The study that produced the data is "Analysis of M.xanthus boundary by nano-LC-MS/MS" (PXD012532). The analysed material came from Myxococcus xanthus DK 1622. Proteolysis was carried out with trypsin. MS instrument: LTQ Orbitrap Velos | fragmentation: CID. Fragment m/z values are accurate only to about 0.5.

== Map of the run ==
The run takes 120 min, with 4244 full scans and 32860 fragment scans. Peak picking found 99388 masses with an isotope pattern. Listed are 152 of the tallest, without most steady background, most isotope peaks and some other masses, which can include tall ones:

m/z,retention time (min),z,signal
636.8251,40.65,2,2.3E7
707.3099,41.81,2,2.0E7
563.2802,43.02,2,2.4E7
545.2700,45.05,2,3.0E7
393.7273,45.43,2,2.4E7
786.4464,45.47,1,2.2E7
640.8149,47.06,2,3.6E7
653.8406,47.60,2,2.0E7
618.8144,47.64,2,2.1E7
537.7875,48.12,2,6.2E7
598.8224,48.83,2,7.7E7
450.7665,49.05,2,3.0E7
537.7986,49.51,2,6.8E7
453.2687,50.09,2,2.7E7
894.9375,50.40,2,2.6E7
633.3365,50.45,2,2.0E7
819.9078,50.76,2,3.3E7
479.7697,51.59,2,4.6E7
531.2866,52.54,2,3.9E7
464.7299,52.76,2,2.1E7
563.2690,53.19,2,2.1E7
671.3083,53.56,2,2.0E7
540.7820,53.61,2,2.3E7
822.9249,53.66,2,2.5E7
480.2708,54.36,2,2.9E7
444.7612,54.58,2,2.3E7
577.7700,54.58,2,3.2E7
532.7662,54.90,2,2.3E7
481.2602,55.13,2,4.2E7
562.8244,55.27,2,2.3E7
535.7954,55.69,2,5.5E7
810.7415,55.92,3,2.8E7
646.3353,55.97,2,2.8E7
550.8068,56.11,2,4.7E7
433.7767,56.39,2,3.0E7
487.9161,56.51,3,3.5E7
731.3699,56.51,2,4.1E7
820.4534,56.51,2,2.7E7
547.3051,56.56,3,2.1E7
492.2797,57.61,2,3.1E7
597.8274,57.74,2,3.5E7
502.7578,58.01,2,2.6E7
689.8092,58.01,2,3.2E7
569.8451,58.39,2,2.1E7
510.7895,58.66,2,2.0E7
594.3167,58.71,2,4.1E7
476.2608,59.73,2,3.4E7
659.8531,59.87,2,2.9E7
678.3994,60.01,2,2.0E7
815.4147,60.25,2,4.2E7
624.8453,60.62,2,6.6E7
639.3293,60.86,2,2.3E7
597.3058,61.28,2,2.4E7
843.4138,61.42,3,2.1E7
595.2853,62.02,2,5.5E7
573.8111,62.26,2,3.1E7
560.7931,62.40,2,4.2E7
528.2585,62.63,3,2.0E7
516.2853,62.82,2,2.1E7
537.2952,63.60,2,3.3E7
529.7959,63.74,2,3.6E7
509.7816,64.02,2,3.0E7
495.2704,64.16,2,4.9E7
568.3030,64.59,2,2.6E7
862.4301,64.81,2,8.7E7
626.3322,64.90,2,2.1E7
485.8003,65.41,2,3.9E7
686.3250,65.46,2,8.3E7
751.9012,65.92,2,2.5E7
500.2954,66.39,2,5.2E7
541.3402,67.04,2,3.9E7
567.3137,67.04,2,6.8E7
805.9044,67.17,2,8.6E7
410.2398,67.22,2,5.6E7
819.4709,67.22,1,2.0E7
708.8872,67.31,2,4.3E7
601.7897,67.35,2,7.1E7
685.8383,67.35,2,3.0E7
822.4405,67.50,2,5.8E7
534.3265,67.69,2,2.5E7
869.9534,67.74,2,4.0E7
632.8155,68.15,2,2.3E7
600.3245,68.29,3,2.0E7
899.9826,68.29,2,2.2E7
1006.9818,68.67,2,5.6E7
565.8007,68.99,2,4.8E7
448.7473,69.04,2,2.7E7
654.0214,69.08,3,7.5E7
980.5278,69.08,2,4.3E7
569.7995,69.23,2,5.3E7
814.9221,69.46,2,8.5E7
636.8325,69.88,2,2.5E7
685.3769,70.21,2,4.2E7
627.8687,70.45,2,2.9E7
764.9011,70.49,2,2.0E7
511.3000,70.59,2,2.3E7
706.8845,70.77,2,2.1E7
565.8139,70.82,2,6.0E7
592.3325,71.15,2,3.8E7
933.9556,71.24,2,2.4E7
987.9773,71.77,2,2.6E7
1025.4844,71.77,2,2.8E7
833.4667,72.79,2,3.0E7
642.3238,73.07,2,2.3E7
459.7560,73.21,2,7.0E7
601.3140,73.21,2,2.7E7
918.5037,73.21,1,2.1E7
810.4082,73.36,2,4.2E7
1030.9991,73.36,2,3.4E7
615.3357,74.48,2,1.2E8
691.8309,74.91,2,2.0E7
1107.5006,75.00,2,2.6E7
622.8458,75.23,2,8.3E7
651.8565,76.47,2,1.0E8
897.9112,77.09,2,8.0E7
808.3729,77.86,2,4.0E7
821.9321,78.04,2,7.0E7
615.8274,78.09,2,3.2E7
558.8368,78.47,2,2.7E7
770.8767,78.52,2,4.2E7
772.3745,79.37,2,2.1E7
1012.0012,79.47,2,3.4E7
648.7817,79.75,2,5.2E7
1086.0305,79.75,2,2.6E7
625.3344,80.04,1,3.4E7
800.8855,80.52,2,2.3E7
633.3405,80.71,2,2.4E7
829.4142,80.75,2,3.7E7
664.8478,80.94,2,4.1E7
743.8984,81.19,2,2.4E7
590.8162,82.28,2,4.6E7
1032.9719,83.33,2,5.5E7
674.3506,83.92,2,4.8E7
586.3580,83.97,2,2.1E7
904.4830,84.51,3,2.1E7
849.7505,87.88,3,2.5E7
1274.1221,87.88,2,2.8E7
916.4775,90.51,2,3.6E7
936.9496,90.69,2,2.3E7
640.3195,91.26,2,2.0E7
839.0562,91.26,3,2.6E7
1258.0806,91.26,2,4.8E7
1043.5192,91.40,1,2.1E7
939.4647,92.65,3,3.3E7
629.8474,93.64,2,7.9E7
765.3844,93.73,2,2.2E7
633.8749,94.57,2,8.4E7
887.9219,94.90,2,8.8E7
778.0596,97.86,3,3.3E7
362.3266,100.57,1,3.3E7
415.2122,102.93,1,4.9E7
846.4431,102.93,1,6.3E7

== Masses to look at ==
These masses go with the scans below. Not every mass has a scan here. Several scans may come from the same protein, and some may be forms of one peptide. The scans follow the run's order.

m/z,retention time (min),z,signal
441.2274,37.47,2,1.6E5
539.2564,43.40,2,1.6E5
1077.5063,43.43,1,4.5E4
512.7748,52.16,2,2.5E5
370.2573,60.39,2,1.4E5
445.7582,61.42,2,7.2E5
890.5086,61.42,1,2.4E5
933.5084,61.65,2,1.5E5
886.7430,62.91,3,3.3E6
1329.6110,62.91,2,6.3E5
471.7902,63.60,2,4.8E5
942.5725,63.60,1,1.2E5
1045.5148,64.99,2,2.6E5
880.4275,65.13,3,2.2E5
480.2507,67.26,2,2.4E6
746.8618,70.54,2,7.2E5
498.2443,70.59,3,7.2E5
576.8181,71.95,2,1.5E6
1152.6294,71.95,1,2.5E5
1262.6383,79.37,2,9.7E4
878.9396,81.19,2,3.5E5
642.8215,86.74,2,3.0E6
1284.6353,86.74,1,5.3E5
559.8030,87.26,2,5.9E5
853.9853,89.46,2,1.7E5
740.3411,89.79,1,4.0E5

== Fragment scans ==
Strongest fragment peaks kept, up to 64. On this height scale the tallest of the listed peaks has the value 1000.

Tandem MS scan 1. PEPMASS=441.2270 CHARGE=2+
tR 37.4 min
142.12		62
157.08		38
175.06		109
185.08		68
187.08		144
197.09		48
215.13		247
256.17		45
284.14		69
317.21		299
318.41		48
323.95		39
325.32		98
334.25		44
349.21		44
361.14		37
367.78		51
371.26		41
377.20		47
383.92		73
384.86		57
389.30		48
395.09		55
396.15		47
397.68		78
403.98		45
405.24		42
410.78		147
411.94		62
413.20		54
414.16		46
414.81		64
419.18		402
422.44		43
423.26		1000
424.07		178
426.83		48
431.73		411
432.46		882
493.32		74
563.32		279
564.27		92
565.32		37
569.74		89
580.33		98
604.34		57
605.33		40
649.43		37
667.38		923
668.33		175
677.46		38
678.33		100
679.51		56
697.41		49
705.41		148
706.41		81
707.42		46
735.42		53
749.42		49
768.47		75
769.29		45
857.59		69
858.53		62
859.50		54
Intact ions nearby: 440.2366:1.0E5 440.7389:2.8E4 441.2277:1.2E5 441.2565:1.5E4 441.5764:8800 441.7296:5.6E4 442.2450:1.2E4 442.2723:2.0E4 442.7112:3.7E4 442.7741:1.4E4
First choice: LTSSGNFR
Match confidence: 0.80
Other candidates: n/a
Protein: Outer membrane protein beta-barrel domain-containing protein (MXAN_4686, Q1D3C1), if the peptide is right
Explained peaks: 175.06: y1, 493.32: y4, 580.33: y5, 667.38: y6, 334.25: y6^2, 768.47: y7, 215.13: b2, 389.30: b4, 707.42: b7, 563.32: y5-17, 649.43: y6-18, 325.32: y6-18^2, 197.09: b2-18, 284.14: b3-18, 371.26: b4-18, 187.08: a2, 432.46: p-18^2, 564.27: y5-17+i, 668.33: y6+i, 769.29: y7+i

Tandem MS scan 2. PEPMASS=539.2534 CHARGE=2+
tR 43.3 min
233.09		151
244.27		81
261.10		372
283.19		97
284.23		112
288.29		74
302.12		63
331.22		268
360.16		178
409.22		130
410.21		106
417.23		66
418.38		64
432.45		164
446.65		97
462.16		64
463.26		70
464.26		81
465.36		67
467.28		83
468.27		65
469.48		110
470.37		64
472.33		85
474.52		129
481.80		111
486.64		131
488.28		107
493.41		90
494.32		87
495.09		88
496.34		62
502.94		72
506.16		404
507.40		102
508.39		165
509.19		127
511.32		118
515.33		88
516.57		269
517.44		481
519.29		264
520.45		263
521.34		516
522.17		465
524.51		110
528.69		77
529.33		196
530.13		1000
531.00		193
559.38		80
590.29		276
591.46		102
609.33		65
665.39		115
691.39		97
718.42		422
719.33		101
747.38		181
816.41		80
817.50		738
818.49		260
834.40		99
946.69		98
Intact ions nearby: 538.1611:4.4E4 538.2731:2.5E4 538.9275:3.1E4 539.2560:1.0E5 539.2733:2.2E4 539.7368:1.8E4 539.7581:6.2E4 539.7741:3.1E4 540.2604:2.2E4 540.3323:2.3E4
First choice: MEVQAGMSPK
Match confidence: 0.99
Other candidates: n/a
Protein: Polyphosphate kinase (ppk, Q1DG84)
Explained peaks: 244.27: y2, 331.22: y3, 462.16: y4, 519.29: y5, 590.29: y6, 718.42: y7, 817.50: y8, 409.22: y8^2, 261.10: b2, 360.16: b3, 488.28: b4, 559.38: b5, 747.38: b7, 834.40: b8, 816.41: b8-18, 233.09: a2, 530.13: p-18^2, 591.46: y6+i, 719.33: y7+i, 818.49: y8+i

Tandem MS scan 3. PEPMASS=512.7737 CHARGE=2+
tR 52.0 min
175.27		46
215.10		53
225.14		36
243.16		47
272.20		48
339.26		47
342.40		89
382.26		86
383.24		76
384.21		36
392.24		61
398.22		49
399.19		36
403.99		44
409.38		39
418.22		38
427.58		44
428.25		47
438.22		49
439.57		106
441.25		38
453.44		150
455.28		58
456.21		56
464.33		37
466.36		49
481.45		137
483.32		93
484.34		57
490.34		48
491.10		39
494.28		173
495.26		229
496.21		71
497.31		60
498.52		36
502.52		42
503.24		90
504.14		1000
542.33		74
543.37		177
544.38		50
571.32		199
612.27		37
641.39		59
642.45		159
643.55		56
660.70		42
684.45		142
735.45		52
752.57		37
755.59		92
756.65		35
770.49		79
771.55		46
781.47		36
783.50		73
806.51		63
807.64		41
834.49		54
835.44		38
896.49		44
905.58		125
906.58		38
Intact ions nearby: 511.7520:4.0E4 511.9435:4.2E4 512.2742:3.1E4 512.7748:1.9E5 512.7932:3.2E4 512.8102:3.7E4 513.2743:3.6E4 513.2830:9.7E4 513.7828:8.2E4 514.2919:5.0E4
First choice: LGVNVDHVAT
Match confidence: 0.99
Other candidates: n/a
Protein: Pyridoxine 5'-phosphate synthase (pdxJ, Q1D499)
Explained peaks: 542.33: y5, 641.39: y6, 755.59: y7, 483.32: b5, 735.45: b7, 834.49: b8, 905.58: b9, 453.44: b9^2, 466.36: b5-17, 806.51: a8, 504.14: p-18^2, 756.65: y7+i, 835.44: b8+i, 906.58: b9+i

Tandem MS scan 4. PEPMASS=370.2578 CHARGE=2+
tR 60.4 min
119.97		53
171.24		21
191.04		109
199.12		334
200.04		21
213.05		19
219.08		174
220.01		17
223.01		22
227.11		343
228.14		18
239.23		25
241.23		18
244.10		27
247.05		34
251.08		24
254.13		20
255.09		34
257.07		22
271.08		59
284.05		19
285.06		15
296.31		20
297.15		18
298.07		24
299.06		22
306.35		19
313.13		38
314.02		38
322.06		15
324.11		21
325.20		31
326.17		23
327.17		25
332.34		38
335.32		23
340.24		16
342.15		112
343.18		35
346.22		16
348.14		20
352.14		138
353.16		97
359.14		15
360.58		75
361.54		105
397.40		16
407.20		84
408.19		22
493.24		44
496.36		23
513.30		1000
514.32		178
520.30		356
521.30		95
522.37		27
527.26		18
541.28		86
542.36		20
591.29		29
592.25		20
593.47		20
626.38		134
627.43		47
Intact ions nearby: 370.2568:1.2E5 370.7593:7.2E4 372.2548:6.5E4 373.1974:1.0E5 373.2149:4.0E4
First choice: ILGLVPK
Match confidence: 0.98
Other candidates: n/a
Protein: Glutamine-dependent NAD(+) synthetase (nadE, Q1CXA5)
Explained peaks: 244.10: y2, 513.30: y5, 626.38: y6, 227.11: b2, 593.47: b6, 325.20: y3-18, 199.12: a2, 361.54: p-18^2, 514.32: y5+i, 627.43: y6+i

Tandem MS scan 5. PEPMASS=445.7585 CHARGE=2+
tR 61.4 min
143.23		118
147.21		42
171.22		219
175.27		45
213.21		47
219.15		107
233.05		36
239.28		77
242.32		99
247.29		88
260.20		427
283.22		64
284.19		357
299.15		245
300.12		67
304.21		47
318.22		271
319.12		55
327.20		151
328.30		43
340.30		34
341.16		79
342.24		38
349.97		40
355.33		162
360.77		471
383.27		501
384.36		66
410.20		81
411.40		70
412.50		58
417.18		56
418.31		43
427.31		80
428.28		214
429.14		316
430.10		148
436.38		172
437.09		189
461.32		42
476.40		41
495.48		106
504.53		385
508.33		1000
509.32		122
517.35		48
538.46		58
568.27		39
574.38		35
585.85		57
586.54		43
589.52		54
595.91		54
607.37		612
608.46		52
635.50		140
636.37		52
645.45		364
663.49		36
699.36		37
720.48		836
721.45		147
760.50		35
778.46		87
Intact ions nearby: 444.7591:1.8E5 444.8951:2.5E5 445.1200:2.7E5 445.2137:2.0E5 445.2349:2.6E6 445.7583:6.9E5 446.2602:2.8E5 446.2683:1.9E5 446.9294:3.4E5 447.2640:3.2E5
First choice: AVLVGFER
Match confidence: 0.99
Other candidates: n/a
Protein: Pyridoxine 5'-phosphate synthase (pdxJ, Q1D499)
Explained peaks: 175.27: y1, 304.21: y2, 508.33: y4, 607.37: y5, 720.48: y6, 360.77: y6^2, 410.20: y7^2, 171.22: b2, 284.19: b3, 383.27: b4, 143.23: a2, 355.33: a4, 437.09: p-18^2, 384.36: b4+i, 509.32: y4+i, 608.46: y5+i, 721.45: y6+i

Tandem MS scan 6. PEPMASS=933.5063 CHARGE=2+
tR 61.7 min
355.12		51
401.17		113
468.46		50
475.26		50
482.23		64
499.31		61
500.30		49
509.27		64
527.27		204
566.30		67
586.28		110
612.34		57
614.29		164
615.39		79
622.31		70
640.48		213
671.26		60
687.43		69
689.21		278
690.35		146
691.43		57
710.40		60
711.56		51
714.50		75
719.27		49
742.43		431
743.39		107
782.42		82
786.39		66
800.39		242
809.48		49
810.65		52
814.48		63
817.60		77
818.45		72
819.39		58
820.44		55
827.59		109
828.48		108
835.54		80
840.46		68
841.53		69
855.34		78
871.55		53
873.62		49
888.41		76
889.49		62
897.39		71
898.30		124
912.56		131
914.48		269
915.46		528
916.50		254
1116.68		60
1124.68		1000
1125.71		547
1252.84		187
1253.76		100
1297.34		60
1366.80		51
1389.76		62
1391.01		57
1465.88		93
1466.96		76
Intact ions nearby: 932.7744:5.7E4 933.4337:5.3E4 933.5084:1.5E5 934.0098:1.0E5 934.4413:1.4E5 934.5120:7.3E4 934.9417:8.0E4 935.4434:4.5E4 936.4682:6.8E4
First choice: LAYEHKPDVVTLVPER
Match confidence: 0.70
Other candidates: IAYEHKPDVVTLVPER (confidence 0.25)
Leucine and isoleucine cannot be told apart here.
Protein: Pyridoxine 5'-phosphate synthase (pdxJ, Q1D499)
Explained peaks under the best match: 401.17: y3, 500.30: y4, 912.56: y8, 1124.68: y10, 1252.84: y11, 1389.76: y12, 841.53: y14^2, 614.29: b5, 742.43: b6, 527.27: b9^2, 1366.80: b12, 1465.88: b13, 782.42: b14^2, 482.23: y4-18, 586.28: a5, 615.39: b5+i, 743.39: b6+i, 1125.71: y10+i, 1466.96: b13+i

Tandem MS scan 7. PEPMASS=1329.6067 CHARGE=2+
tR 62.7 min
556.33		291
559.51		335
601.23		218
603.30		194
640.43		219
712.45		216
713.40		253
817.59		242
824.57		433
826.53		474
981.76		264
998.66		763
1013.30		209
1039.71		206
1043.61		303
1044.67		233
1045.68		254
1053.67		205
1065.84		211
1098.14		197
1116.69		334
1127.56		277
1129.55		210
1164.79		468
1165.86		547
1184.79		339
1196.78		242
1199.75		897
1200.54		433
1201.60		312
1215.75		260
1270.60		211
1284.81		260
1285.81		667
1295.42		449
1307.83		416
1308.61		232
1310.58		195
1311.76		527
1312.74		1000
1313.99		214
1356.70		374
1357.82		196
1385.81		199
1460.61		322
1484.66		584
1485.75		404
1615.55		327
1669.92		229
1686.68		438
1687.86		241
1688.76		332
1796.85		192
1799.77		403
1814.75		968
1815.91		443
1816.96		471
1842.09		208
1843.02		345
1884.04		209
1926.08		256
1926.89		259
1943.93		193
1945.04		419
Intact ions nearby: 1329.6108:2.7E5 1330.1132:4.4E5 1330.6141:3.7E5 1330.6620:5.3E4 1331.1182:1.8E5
First choice: LGAGETWEGATQEERPEEEIDPSK
Match confidence: 0.90
Other candidates: n/a
Protein: Uncharacterized protein (MXAN_4157, Q1D4U1)
Explained peaks: 559.51: y5, 817.59: y7, 1043.61: y9, 1199.75: y10, 1686.68: y14, 1814.75: y16, 1943.93: y17, 1065.84: y18^2, 1615.55: b15, 1842.09: b17, 1164.79: b21^2, 1310.58: y11-18, 1669.92: y14-17, 1796.85: y16-18, 826.53: b8-18, 1045.68: a11, 1044.67: y9+i, 1687.86: y14+i, 1815.91: y16+i

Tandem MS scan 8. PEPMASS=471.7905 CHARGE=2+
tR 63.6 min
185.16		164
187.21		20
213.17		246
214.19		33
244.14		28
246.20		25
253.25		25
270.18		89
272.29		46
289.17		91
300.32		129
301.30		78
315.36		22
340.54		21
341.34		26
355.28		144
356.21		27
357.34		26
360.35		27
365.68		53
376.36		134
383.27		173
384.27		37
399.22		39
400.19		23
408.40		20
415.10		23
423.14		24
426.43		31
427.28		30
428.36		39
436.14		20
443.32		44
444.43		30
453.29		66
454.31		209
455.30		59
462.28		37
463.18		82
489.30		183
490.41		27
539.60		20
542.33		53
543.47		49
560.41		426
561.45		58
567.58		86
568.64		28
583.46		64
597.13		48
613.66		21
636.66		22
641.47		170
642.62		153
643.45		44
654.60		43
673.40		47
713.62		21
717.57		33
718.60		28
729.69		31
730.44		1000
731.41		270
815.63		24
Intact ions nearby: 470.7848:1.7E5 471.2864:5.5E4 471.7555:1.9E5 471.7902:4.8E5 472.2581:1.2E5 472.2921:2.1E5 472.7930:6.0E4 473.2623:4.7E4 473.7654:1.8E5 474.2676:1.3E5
First choice: VLGIALSGGR
Match confidence: 0.99
Other candidates: n/a
Protein: Glutamine-dependent NAD(+) synthetase (nadE, Q1CXA5)
Explained peaks: 289.17: y3, 376.36: y4, 489.30: y5, 560.41: y6, 673.40: y7, 730.44: y8, 213.17: b2, 270.18: b3, 383.27: b4, 454.31: b5, 542.33: y6-18, 185.16: a2, 355.28: a4, 384.27: b4+i, 455.30: b5+i, 490.41: y5+i, 561.45: y6+i, 731.41: y8+i

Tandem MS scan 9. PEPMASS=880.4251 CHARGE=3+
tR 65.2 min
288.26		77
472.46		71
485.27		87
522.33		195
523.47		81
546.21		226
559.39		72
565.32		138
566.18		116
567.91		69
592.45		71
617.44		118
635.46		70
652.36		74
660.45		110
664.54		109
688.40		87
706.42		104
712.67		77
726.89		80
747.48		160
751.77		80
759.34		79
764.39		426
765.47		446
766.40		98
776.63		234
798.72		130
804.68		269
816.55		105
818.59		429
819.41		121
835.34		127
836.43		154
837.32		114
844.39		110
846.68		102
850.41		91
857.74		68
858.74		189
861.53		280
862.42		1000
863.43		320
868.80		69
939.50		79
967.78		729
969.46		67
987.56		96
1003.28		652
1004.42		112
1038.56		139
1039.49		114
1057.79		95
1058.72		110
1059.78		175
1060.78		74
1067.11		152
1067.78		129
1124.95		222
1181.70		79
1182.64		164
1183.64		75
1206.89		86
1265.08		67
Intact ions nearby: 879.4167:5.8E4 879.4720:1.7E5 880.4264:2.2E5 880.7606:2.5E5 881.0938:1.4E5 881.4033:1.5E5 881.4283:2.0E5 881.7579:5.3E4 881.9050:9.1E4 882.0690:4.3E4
First choice: no reliable match

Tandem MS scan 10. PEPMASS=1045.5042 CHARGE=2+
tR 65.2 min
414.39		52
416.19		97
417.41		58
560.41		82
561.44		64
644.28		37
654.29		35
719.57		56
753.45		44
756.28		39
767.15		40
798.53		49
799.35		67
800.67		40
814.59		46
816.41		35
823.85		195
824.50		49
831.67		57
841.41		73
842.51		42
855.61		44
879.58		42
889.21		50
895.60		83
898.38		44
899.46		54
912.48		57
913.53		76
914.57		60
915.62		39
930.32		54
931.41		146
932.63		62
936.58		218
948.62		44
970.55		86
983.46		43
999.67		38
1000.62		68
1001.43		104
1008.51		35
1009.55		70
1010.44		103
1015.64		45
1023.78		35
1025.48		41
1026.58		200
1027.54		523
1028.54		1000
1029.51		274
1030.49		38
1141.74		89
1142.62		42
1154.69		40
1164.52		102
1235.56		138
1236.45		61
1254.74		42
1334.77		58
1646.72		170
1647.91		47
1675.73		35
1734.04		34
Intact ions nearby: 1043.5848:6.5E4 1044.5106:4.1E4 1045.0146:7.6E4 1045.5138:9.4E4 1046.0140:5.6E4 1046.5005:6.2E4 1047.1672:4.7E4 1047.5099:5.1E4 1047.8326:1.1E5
First choice: VDAASPSQVADLGC(cam)GTGDLTR
Match confidence: 0.90
Other candidates: n/a
Protein: Trans-aconitate methyltransferase (tam, Q1CXU7)
Explained peaks: 879.58: y8, 936.58: y9, 1164.52: y11, 1235.56: y12, 1334.77: y13, 1646.72: y16, 823.85: y16^2, 756.28: b8, 855.61: b9, 1154.69: b12, 644.28: y6-18, 416.19: a5, 1236.45: y12+i, 1647.91: y16+i

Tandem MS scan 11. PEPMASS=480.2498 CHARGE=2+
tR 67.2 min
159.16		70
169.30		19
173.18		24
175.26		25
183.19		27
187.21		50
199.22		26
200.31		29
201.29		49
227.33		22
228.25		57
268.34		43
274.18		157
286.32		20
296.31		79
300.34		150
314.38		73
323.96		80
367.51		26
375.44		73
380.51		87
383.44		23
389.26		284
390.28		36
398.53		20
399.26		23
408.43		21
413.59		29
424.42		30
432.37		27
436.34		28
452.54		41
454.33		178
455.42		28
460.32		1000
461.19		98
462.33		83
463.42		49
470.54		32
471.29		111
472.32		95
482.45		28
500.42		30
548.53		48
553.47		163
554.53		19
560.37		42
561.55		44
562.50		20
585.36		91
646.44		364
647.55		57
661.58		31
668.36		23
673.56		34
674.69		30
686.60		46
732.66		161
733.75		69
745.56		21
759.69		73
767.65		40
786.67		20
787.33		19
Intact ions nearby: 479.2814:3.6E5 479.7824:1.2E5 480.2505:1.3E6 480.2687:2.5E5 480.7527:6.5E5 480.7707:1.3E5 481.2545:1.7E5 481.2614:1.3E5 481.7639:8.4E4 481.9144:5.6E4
First choice: EALWADVR
Match confidence: 0.99
Other candidates: n/a
Protein: Outer membrane protein beta-barrel domain-containing protein (MXAN_4686, Q1D3C1)
Explained peaks: 175.26: y1, 274.18: y2, 389.26: y3, 460.32: y4, 646.44: y5, 380.51: y6^2, 201.29: b2, 314.38: b3, 500.42: b4, 183.19: b2-18, 296.31: b3-18, 482.45: b4-18, 553.47: b5-18, 668.36: b6-18, 173.18: a2, 286.32: a3, 471.29: p-18^2, 159.16: Imm-W, 390.28: y3+i, 461.19: y4+i, 554.53: b5-18+i, 647.55: y5+i

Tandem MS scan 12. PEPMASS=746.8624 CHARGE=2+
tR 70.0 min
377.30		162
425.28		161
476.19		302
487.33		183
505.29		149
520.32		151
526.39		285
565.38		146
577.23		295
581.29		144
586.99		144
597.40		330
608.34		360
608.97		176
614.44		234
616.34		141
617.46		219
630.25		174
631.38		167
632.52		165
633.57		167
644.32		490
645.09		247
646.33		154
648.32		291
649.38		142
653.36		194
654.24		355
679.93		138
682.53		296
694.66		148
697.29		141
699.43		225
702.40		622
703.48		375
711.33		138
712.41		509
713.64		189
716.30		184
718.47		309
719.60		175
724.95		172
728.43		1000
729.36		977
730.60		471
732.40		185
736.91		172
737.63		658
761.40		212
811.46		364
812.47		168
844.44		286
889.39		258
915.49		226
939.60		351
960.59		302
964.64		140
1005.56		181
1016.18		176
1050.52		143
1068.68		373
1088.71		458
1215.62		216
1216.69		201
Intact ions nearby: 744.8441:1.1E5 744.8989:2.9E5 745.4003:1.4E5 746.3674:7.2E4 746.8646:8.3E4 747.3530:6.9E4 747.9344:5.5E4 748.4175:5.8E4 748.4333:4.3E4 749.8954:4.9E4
First choice: NYFEQVDAHLTR
Match confidence: 0.99
Other candidates: n/a
Protein: Uncharacterized protein (MXAN_4157, Q1D4U1)
Explained peaks: 526.39: y4, 597.40: y5, 712.41: y6, 811.46: y7, 939.60: y8, 1068.68: y9, 1215.62: y10, 608.34: y10^2, 425.28: b3, 737.63: p-18^2, 812.47: y7+i, 1216.69: y10+i

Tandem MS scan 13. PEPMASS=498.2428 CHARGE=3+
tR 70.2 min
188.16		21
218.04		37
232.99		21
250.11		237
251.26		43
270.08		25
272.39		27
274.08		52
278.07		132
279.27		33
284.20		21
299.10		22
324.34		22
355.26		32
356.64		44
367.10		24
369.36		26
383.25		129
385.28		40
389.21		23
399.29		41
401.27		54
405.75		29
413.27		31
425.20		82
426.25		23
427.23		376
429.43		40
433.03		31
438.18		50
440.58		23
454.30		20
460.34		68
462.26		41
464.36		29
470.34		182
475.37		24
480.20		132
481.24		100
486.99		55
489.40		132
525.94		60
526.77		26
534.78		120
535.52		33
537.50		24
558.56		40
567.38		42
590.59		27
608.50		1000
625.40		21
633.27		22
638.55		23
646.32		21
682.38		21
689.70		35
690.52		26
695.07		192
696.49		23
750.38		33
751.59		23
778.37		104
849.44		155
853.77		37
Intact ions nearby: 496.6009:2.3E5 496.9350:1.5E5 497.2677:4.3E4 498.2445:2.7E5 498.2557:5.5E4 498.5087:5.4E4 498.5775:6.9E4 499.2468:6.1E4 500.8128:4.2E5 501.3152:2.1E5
First choice: NYFEQVDAHLTR
Match confidence: 0.99
Other candidates: n/a
Protein: Uncharacterized protein (MXAN_4157, Q1D4U1)
Explained peaks: 389.21: y3, 470.34: y8^2, 534.78: y9^2, 608.50: y10^2, 278.07: b2, 425.20: b3, 682.38: b5, 250.11: a2, 426.25: b3+i

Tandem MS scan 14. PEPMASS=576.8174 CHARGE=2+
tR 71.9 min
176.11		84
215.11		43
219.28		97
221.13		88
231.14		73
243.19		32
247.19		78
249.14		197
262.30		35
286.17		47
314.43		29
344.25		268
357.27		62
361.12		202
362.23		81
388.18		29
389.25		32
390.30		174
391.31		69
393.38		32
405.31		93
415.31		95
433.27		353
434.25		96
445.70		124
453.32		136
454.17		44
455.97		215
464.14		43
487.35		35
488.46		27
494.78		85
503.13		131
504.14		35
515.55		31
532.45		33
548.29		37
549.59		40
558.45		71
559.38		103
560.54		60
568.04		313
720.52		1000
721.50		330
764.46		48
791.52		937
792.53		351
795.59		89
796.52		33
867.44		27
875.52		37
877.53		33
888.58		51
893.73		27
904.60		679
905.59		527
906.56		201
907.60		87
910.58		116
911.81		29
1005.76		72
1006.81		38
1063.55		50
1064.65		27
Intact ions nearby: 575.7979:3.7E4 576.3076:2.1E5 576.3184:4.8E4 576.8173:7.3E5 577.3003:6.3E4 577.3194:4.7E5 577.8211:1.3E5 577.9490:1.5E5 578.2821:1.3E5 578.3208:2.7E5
First choice: FTIAPAYELK
Match confidence: 0.99
Other candidates: n/a
Protein: Outer membrane protein beta-barrel domain-containing protein (MXAN_4686, Q1D3C1)
Explained peaks: 389.25: y3, 720.52: y6, 361.12: y6^2, 791.52: y7, 904.60: y8, 1005.76: y9, 249.14: b2, 433.27: b4, 764.46: b7, 243.19: y2-17, 231.14: b2-18, 344.25: b3-18, 415.31: b4-18, 875.52: b8-18, 221.13: a2, 405.31: a4, 568.04: p-18^2, 434.25: b4+i, 721.50: y6+i, 792.53: y7+i, 1006.81: y9+i

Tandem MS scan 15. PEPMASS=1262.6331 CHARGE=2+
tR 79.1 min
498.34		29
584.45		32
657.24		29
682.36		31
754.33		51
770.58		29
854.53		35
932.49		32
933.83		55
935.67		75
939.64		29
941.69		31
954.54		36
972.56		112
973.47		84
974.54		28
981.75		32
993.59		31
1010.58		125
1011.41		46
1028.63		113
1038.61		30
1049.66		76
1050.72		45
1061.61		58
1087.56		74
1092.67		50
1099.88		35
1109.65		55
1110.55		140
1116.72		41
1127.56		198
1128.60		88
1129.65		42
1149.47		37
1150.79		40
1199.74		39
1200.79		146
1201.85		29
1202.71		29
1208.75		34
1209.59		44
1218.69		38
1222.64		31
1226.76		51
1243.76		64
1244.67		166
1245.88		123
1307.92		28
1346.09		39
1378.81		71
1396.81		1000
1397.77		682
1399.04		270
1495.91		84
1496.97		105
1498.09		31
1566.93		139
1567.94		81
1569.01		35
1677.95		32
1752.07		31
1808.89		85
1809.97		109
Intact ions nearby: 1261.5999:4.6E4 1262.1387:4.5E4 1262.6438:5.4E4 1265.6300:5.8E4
First choice: ESWLAQGGQAVPVLDC(cam)TQVVHTK selected as M+1
Match confidence: 0.90
Other candidates: n/a
Protein: Glutamine-dependent NAD(+) synthetase (nadE, Q1CXA5)
Explained peaks: 972.56: y8, 1087.56: y9, 1200.79: y10, 1396.81: y12, 1495.91: y13, 1566.93: y14, 1752.07: y16, 1808.89: y17, 1028.63: b10, 1127.56: b11, 954.54: y8-18, 1378.81: y12-18, 1677.95: y15-17, 498.34: b4-18, 754.33: b7-18, 939.64: b9-18, 1010.58: b10-18, 1109.65: b11-18, 1110.55: b11-17, 973.47: y8+i, 1011.41: b10-18+i, 1128.60: b11+i, 1201.85: y10+i, 1397.77: y12+i, 1567.94: y14+i, 1809.97: y17+i

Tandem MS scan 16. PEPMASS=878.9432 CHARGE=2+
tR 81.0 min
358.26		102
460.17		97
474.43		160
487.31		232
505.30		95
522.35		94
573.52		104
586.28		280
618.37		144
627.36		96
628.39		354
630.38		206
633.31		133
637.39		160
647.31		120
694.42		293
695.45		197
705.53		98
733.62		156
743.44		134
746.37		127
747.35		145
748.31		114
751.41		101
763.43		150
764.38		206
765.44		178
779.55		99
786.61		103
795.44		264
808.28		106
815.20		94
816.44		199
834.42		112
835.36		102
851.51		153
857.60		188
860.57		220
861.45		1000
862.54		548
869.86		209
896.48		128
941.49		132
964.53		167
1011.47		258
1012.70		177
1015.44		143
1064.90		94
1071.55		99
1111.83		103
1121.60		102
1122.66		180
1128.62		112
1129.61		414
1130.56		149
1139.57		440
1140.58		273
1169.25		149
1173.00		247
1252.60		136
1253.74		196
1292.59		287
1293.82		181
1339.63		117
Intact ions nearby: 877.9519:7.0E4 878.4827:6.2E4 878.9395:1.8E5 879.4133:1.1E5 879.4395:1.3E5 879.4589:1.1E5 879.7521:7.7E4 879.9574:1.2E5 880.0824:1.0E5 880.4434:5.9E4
First choice: LLDYLQDTTGYEGIR
Match confidence: 0.99
Other candidates: n/a
Protein: Glutamine-dependent NAD(+) synthetase (nadE, Q1CXA5)
Explained peaks: 474.43: y4, 637.39: y5, 694.42: y6, 795.44: y7, 896.48: y8, 1011.47: y9, 1139.57: y10, 1252.60: y11, 505.30: b4, 618.37: b5, 746.37: b6, 861.45: b7, 1121.60: y10-18, 487.31: b4-18, 869.86: p-18^2, 862.54: b7+i, 1140.58: y10+i

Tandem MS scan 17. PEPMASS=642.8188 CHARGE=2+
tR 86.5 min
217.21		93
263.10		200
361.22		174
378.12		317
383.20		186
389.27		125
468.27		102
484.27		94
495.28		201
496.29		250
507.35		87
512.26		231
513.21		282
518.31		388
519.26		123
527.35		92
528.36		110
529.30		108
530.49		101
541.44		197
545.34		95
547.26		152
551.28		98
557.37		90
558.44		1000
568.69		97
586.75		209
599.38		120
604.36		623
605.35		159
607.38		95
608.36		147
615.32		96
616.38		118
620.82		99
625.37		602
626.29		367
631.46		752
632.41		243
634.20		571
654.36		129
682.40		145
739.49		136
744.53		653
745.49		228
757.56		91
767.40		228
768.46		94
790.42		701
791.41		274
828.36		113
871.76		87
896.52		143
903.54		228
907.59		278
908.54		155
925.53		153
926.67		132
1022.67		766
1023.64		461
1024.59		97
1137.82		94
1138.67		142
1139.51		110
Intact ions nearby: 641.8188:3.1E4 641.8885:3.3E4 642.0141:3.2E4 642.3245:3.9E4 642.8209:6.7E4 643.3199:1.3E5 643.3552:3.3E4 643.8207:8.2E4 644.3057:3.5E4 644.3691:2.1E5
First choice: FDDYLLELEK
Match confidence: 0.99
Other candidates: n/a
Protein: Uncharacterized protein (MXAN_4157, Q1D4U1)
Explained peaks: 389.27: y3, 518.31: y4, 631.46: y5, 744.53: y6, 907.59: y7, 1022.67: y8, 263.10: b2, 378.12: b3, 654.36: b5, 767.40: b6, 896.52: b7, 1138.67: b9, 513.21: a4, 634.20: p-18^2, 519.26: y4+i, 632.41: y5+i, 745.49: y6+i, 768.46: b6+i, 908.54: y7+i, 1023.64: y8+i, 1139.51: b9+i

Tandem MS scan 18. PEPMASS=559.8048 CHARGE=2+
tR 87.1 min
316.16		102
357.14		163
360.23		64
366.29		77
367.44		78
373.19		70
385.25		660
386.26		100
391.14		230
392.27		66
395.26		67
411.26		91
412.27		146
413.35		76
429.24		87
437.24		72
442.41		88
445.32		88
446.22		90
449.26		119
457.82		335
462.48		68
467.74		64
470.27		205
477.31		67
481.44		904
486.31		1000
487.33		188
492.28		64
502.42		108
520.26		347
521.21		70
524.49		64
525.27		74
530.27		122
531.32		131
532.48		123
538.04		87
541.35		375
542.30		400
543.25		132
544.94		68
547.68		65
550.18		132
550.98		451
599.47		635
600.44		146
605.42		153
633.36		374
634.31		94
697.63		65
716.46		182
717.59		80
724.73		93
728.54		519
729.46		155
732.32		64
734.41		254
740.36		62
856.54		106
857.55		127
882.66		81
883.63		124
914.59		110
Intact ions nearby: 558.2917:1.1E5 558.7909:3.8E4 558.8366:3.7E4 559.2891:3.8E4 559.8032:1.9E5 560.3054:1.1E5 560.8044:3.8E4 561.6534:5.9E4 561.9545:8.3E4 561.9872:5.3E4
First choice: FGWELTPLR
Match confidence: 0.99
Other candidates: n/a
Protein: Proton/peptide symporter family protein (MXAN_2608, Q1D946)
Explained peaks: 385.25: y3, 486.31: y4, 599.47: y5, 728.54: y6, 914.59: y7, 457.82: y7^2, 391.14: b3, 520.26: b4, 633.36: b5, 734.41: b6, 373.19: b3-18, 716.46: b6-18, 492.28: a4, 550.98: p-18^2, 386.26: y3+i, 392.27: b3+i, 487.33: y4+i, 521.21: b4+i, 600.44: y5+i, 634.31: b5+i, 717.59: b6-18+i, 729.46: y6+i

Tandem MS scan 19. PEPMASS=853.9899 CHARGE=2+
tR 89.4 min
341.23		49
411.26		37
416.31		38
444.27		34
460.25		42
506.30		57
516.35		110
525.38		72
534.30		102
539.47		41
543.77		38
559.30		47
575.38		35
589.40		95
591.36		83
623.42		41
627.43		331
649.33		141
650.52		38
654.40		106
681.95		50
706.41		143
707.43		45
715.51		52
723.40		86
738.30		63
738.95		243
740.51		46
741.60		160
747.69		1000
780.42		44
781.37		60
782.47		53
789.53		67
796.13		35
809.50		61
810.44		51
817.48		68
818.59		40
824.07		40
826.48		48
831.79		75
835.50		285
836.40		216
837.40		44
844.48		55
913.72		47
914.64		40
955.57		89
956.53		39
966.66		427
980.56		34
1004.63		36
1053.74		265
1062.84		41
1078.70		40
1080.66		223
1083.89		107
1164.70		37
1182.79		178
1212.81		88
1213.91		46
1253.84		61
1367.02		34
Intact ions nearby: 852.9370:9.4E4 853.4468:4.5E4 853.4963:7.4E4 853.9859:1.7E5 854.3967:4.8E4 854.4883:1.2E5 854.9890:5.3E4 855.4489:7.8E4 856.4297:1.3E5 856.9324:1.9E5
First choice: VLQLAESPEIPLLER
Match confidence: 0.99
Other candidates: n/a
Protein: Polyphosphate kinase (ppk, Q1DG84)
Explained peaks: 627.43: y5, 740.51: y6, 966.66: y8, 1053.74: y9, 1182.79: y10, 1253.84: y11, 747.69: y13^2, 341.23: b3, 525.38: b5, 654.40: b6, 741.60: b7, 1080.66: b10, 1164.70: y10-18, 738.95: y13-18^2, 723.40: b7-18

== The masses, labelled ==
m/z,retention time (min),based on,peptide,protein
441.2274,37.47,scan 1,LTSSGNFR (uncertain),"Outer membrane protein beta-barrel domain-containing protein (Q1D3C1), if the peptide is right"
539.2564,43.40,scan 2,MEVQAGMSPK,ppk
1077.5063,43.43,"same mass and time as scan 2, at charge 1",MEVQAGMSPK,ppk
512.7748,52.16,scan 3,LGVNVDHVAT,pdxJ
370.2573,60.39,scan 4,ILGLVPK,nadE
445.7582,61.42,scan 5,AVLVGFER,pdxJ
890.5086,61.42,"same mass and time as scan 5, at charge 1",AVLVGFER,pdxJ
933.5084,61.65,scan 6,LAYEHKPDVVTLVPER (I or L uncertain),pdxJ
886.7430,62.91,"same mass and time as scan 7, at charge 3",LGAGETWEGATQEERPEEEIDPSK,Uncharacterized protein (Q1D4U1)
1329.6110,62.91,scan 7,LGAGETWEGATQEERPEEEIDPSK,Uncharacterized protein (Q1D4U1)
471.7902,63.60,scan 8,VLGIALSGGR,nadE
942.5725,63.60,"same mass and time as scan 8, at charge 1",VLGIALSGGR,nadE
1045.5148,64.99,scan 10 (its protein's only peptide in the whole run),VDAASPSQVADLGC(cam)GTGDLTR,tam (rests on one peptide)
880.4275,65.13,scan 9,not assigned,-
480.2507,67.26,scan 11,EALWADVR,Outer membrane protein beta-barrel domain-containing protein (Q1D3C1)
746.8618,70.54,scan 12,NYFEQVDAHLTR,Uncharacterized protein (Q1D4U1)
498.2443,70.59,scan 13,NYFEQVDAHLTR,Uncharacterized protein (Q1D4U1)
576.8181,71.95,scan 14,FTIAPAYELK,Outer membrane protein beta-barrel domain-containing protein (Q1D3C1)
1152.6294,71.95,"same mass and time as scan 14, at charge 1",FTIAPAYELK,Outer membrane protein beta-barrel domain-containing protein (Q1D3C1)
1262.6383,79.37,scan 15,ESWLAQGGQAVPVLDC(cam)TQVVHTK selected as M+1,nadE
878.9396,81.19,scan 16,LLDYLQDTTGYEGIR,nadE
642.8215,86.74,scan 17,FDDYLLELEK,Uncharacterized protein (Q1D4U1)
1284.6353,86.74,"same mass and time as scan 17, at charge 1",FDDYLLELEK,Uncharacterized protein (Q1D4U1)
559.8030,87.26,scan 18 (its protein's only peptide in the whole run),FGWELTPLR,Proton/peptide symporter family protein (Q1D946) (rests on one peptide)
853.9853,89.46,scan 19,VLQLAESPEIPLLER,ppk
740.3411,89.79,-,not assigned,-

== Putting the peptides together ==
- Scans 2 and 19: 2 peptides of Polyphosphate kinase (ppk, Q1DG84). These scans cover residues 47-61 and 282-291 of its 720 residues.
- Scans 3, 5 and 6: 3 peptides of Pyridoxine 5'-phosphate synthase (pdxJ, Q1D499). These scans cover residues 11-20, 87-102 and 227-234 of its 247 residues.
- Scans 4, 8, 15 and 16: 4 peptides of Glutamine-dependent NAD(+) synthetase (nadE, Q1CXA5). These scans cover residues 107-113, 275-297, 350-359 and 504-518 of its 630 residues.
- Scans 7, 12, 13 and 17: 3 peptides of Uncharacterized protein (MXAN_4157, Q1D4U1). These scans cover residues 96-107, 114-123 and 302-325 of its 329 residues.
- Scans 11 and 14: 2 peptides of Outer membrane protein beta-barrel domain-containing protein (MXAN_4686, Q1D3C1). These scans cover residues 151-158 and 180-189 of its 275 residues. Scan 1 may belong here too.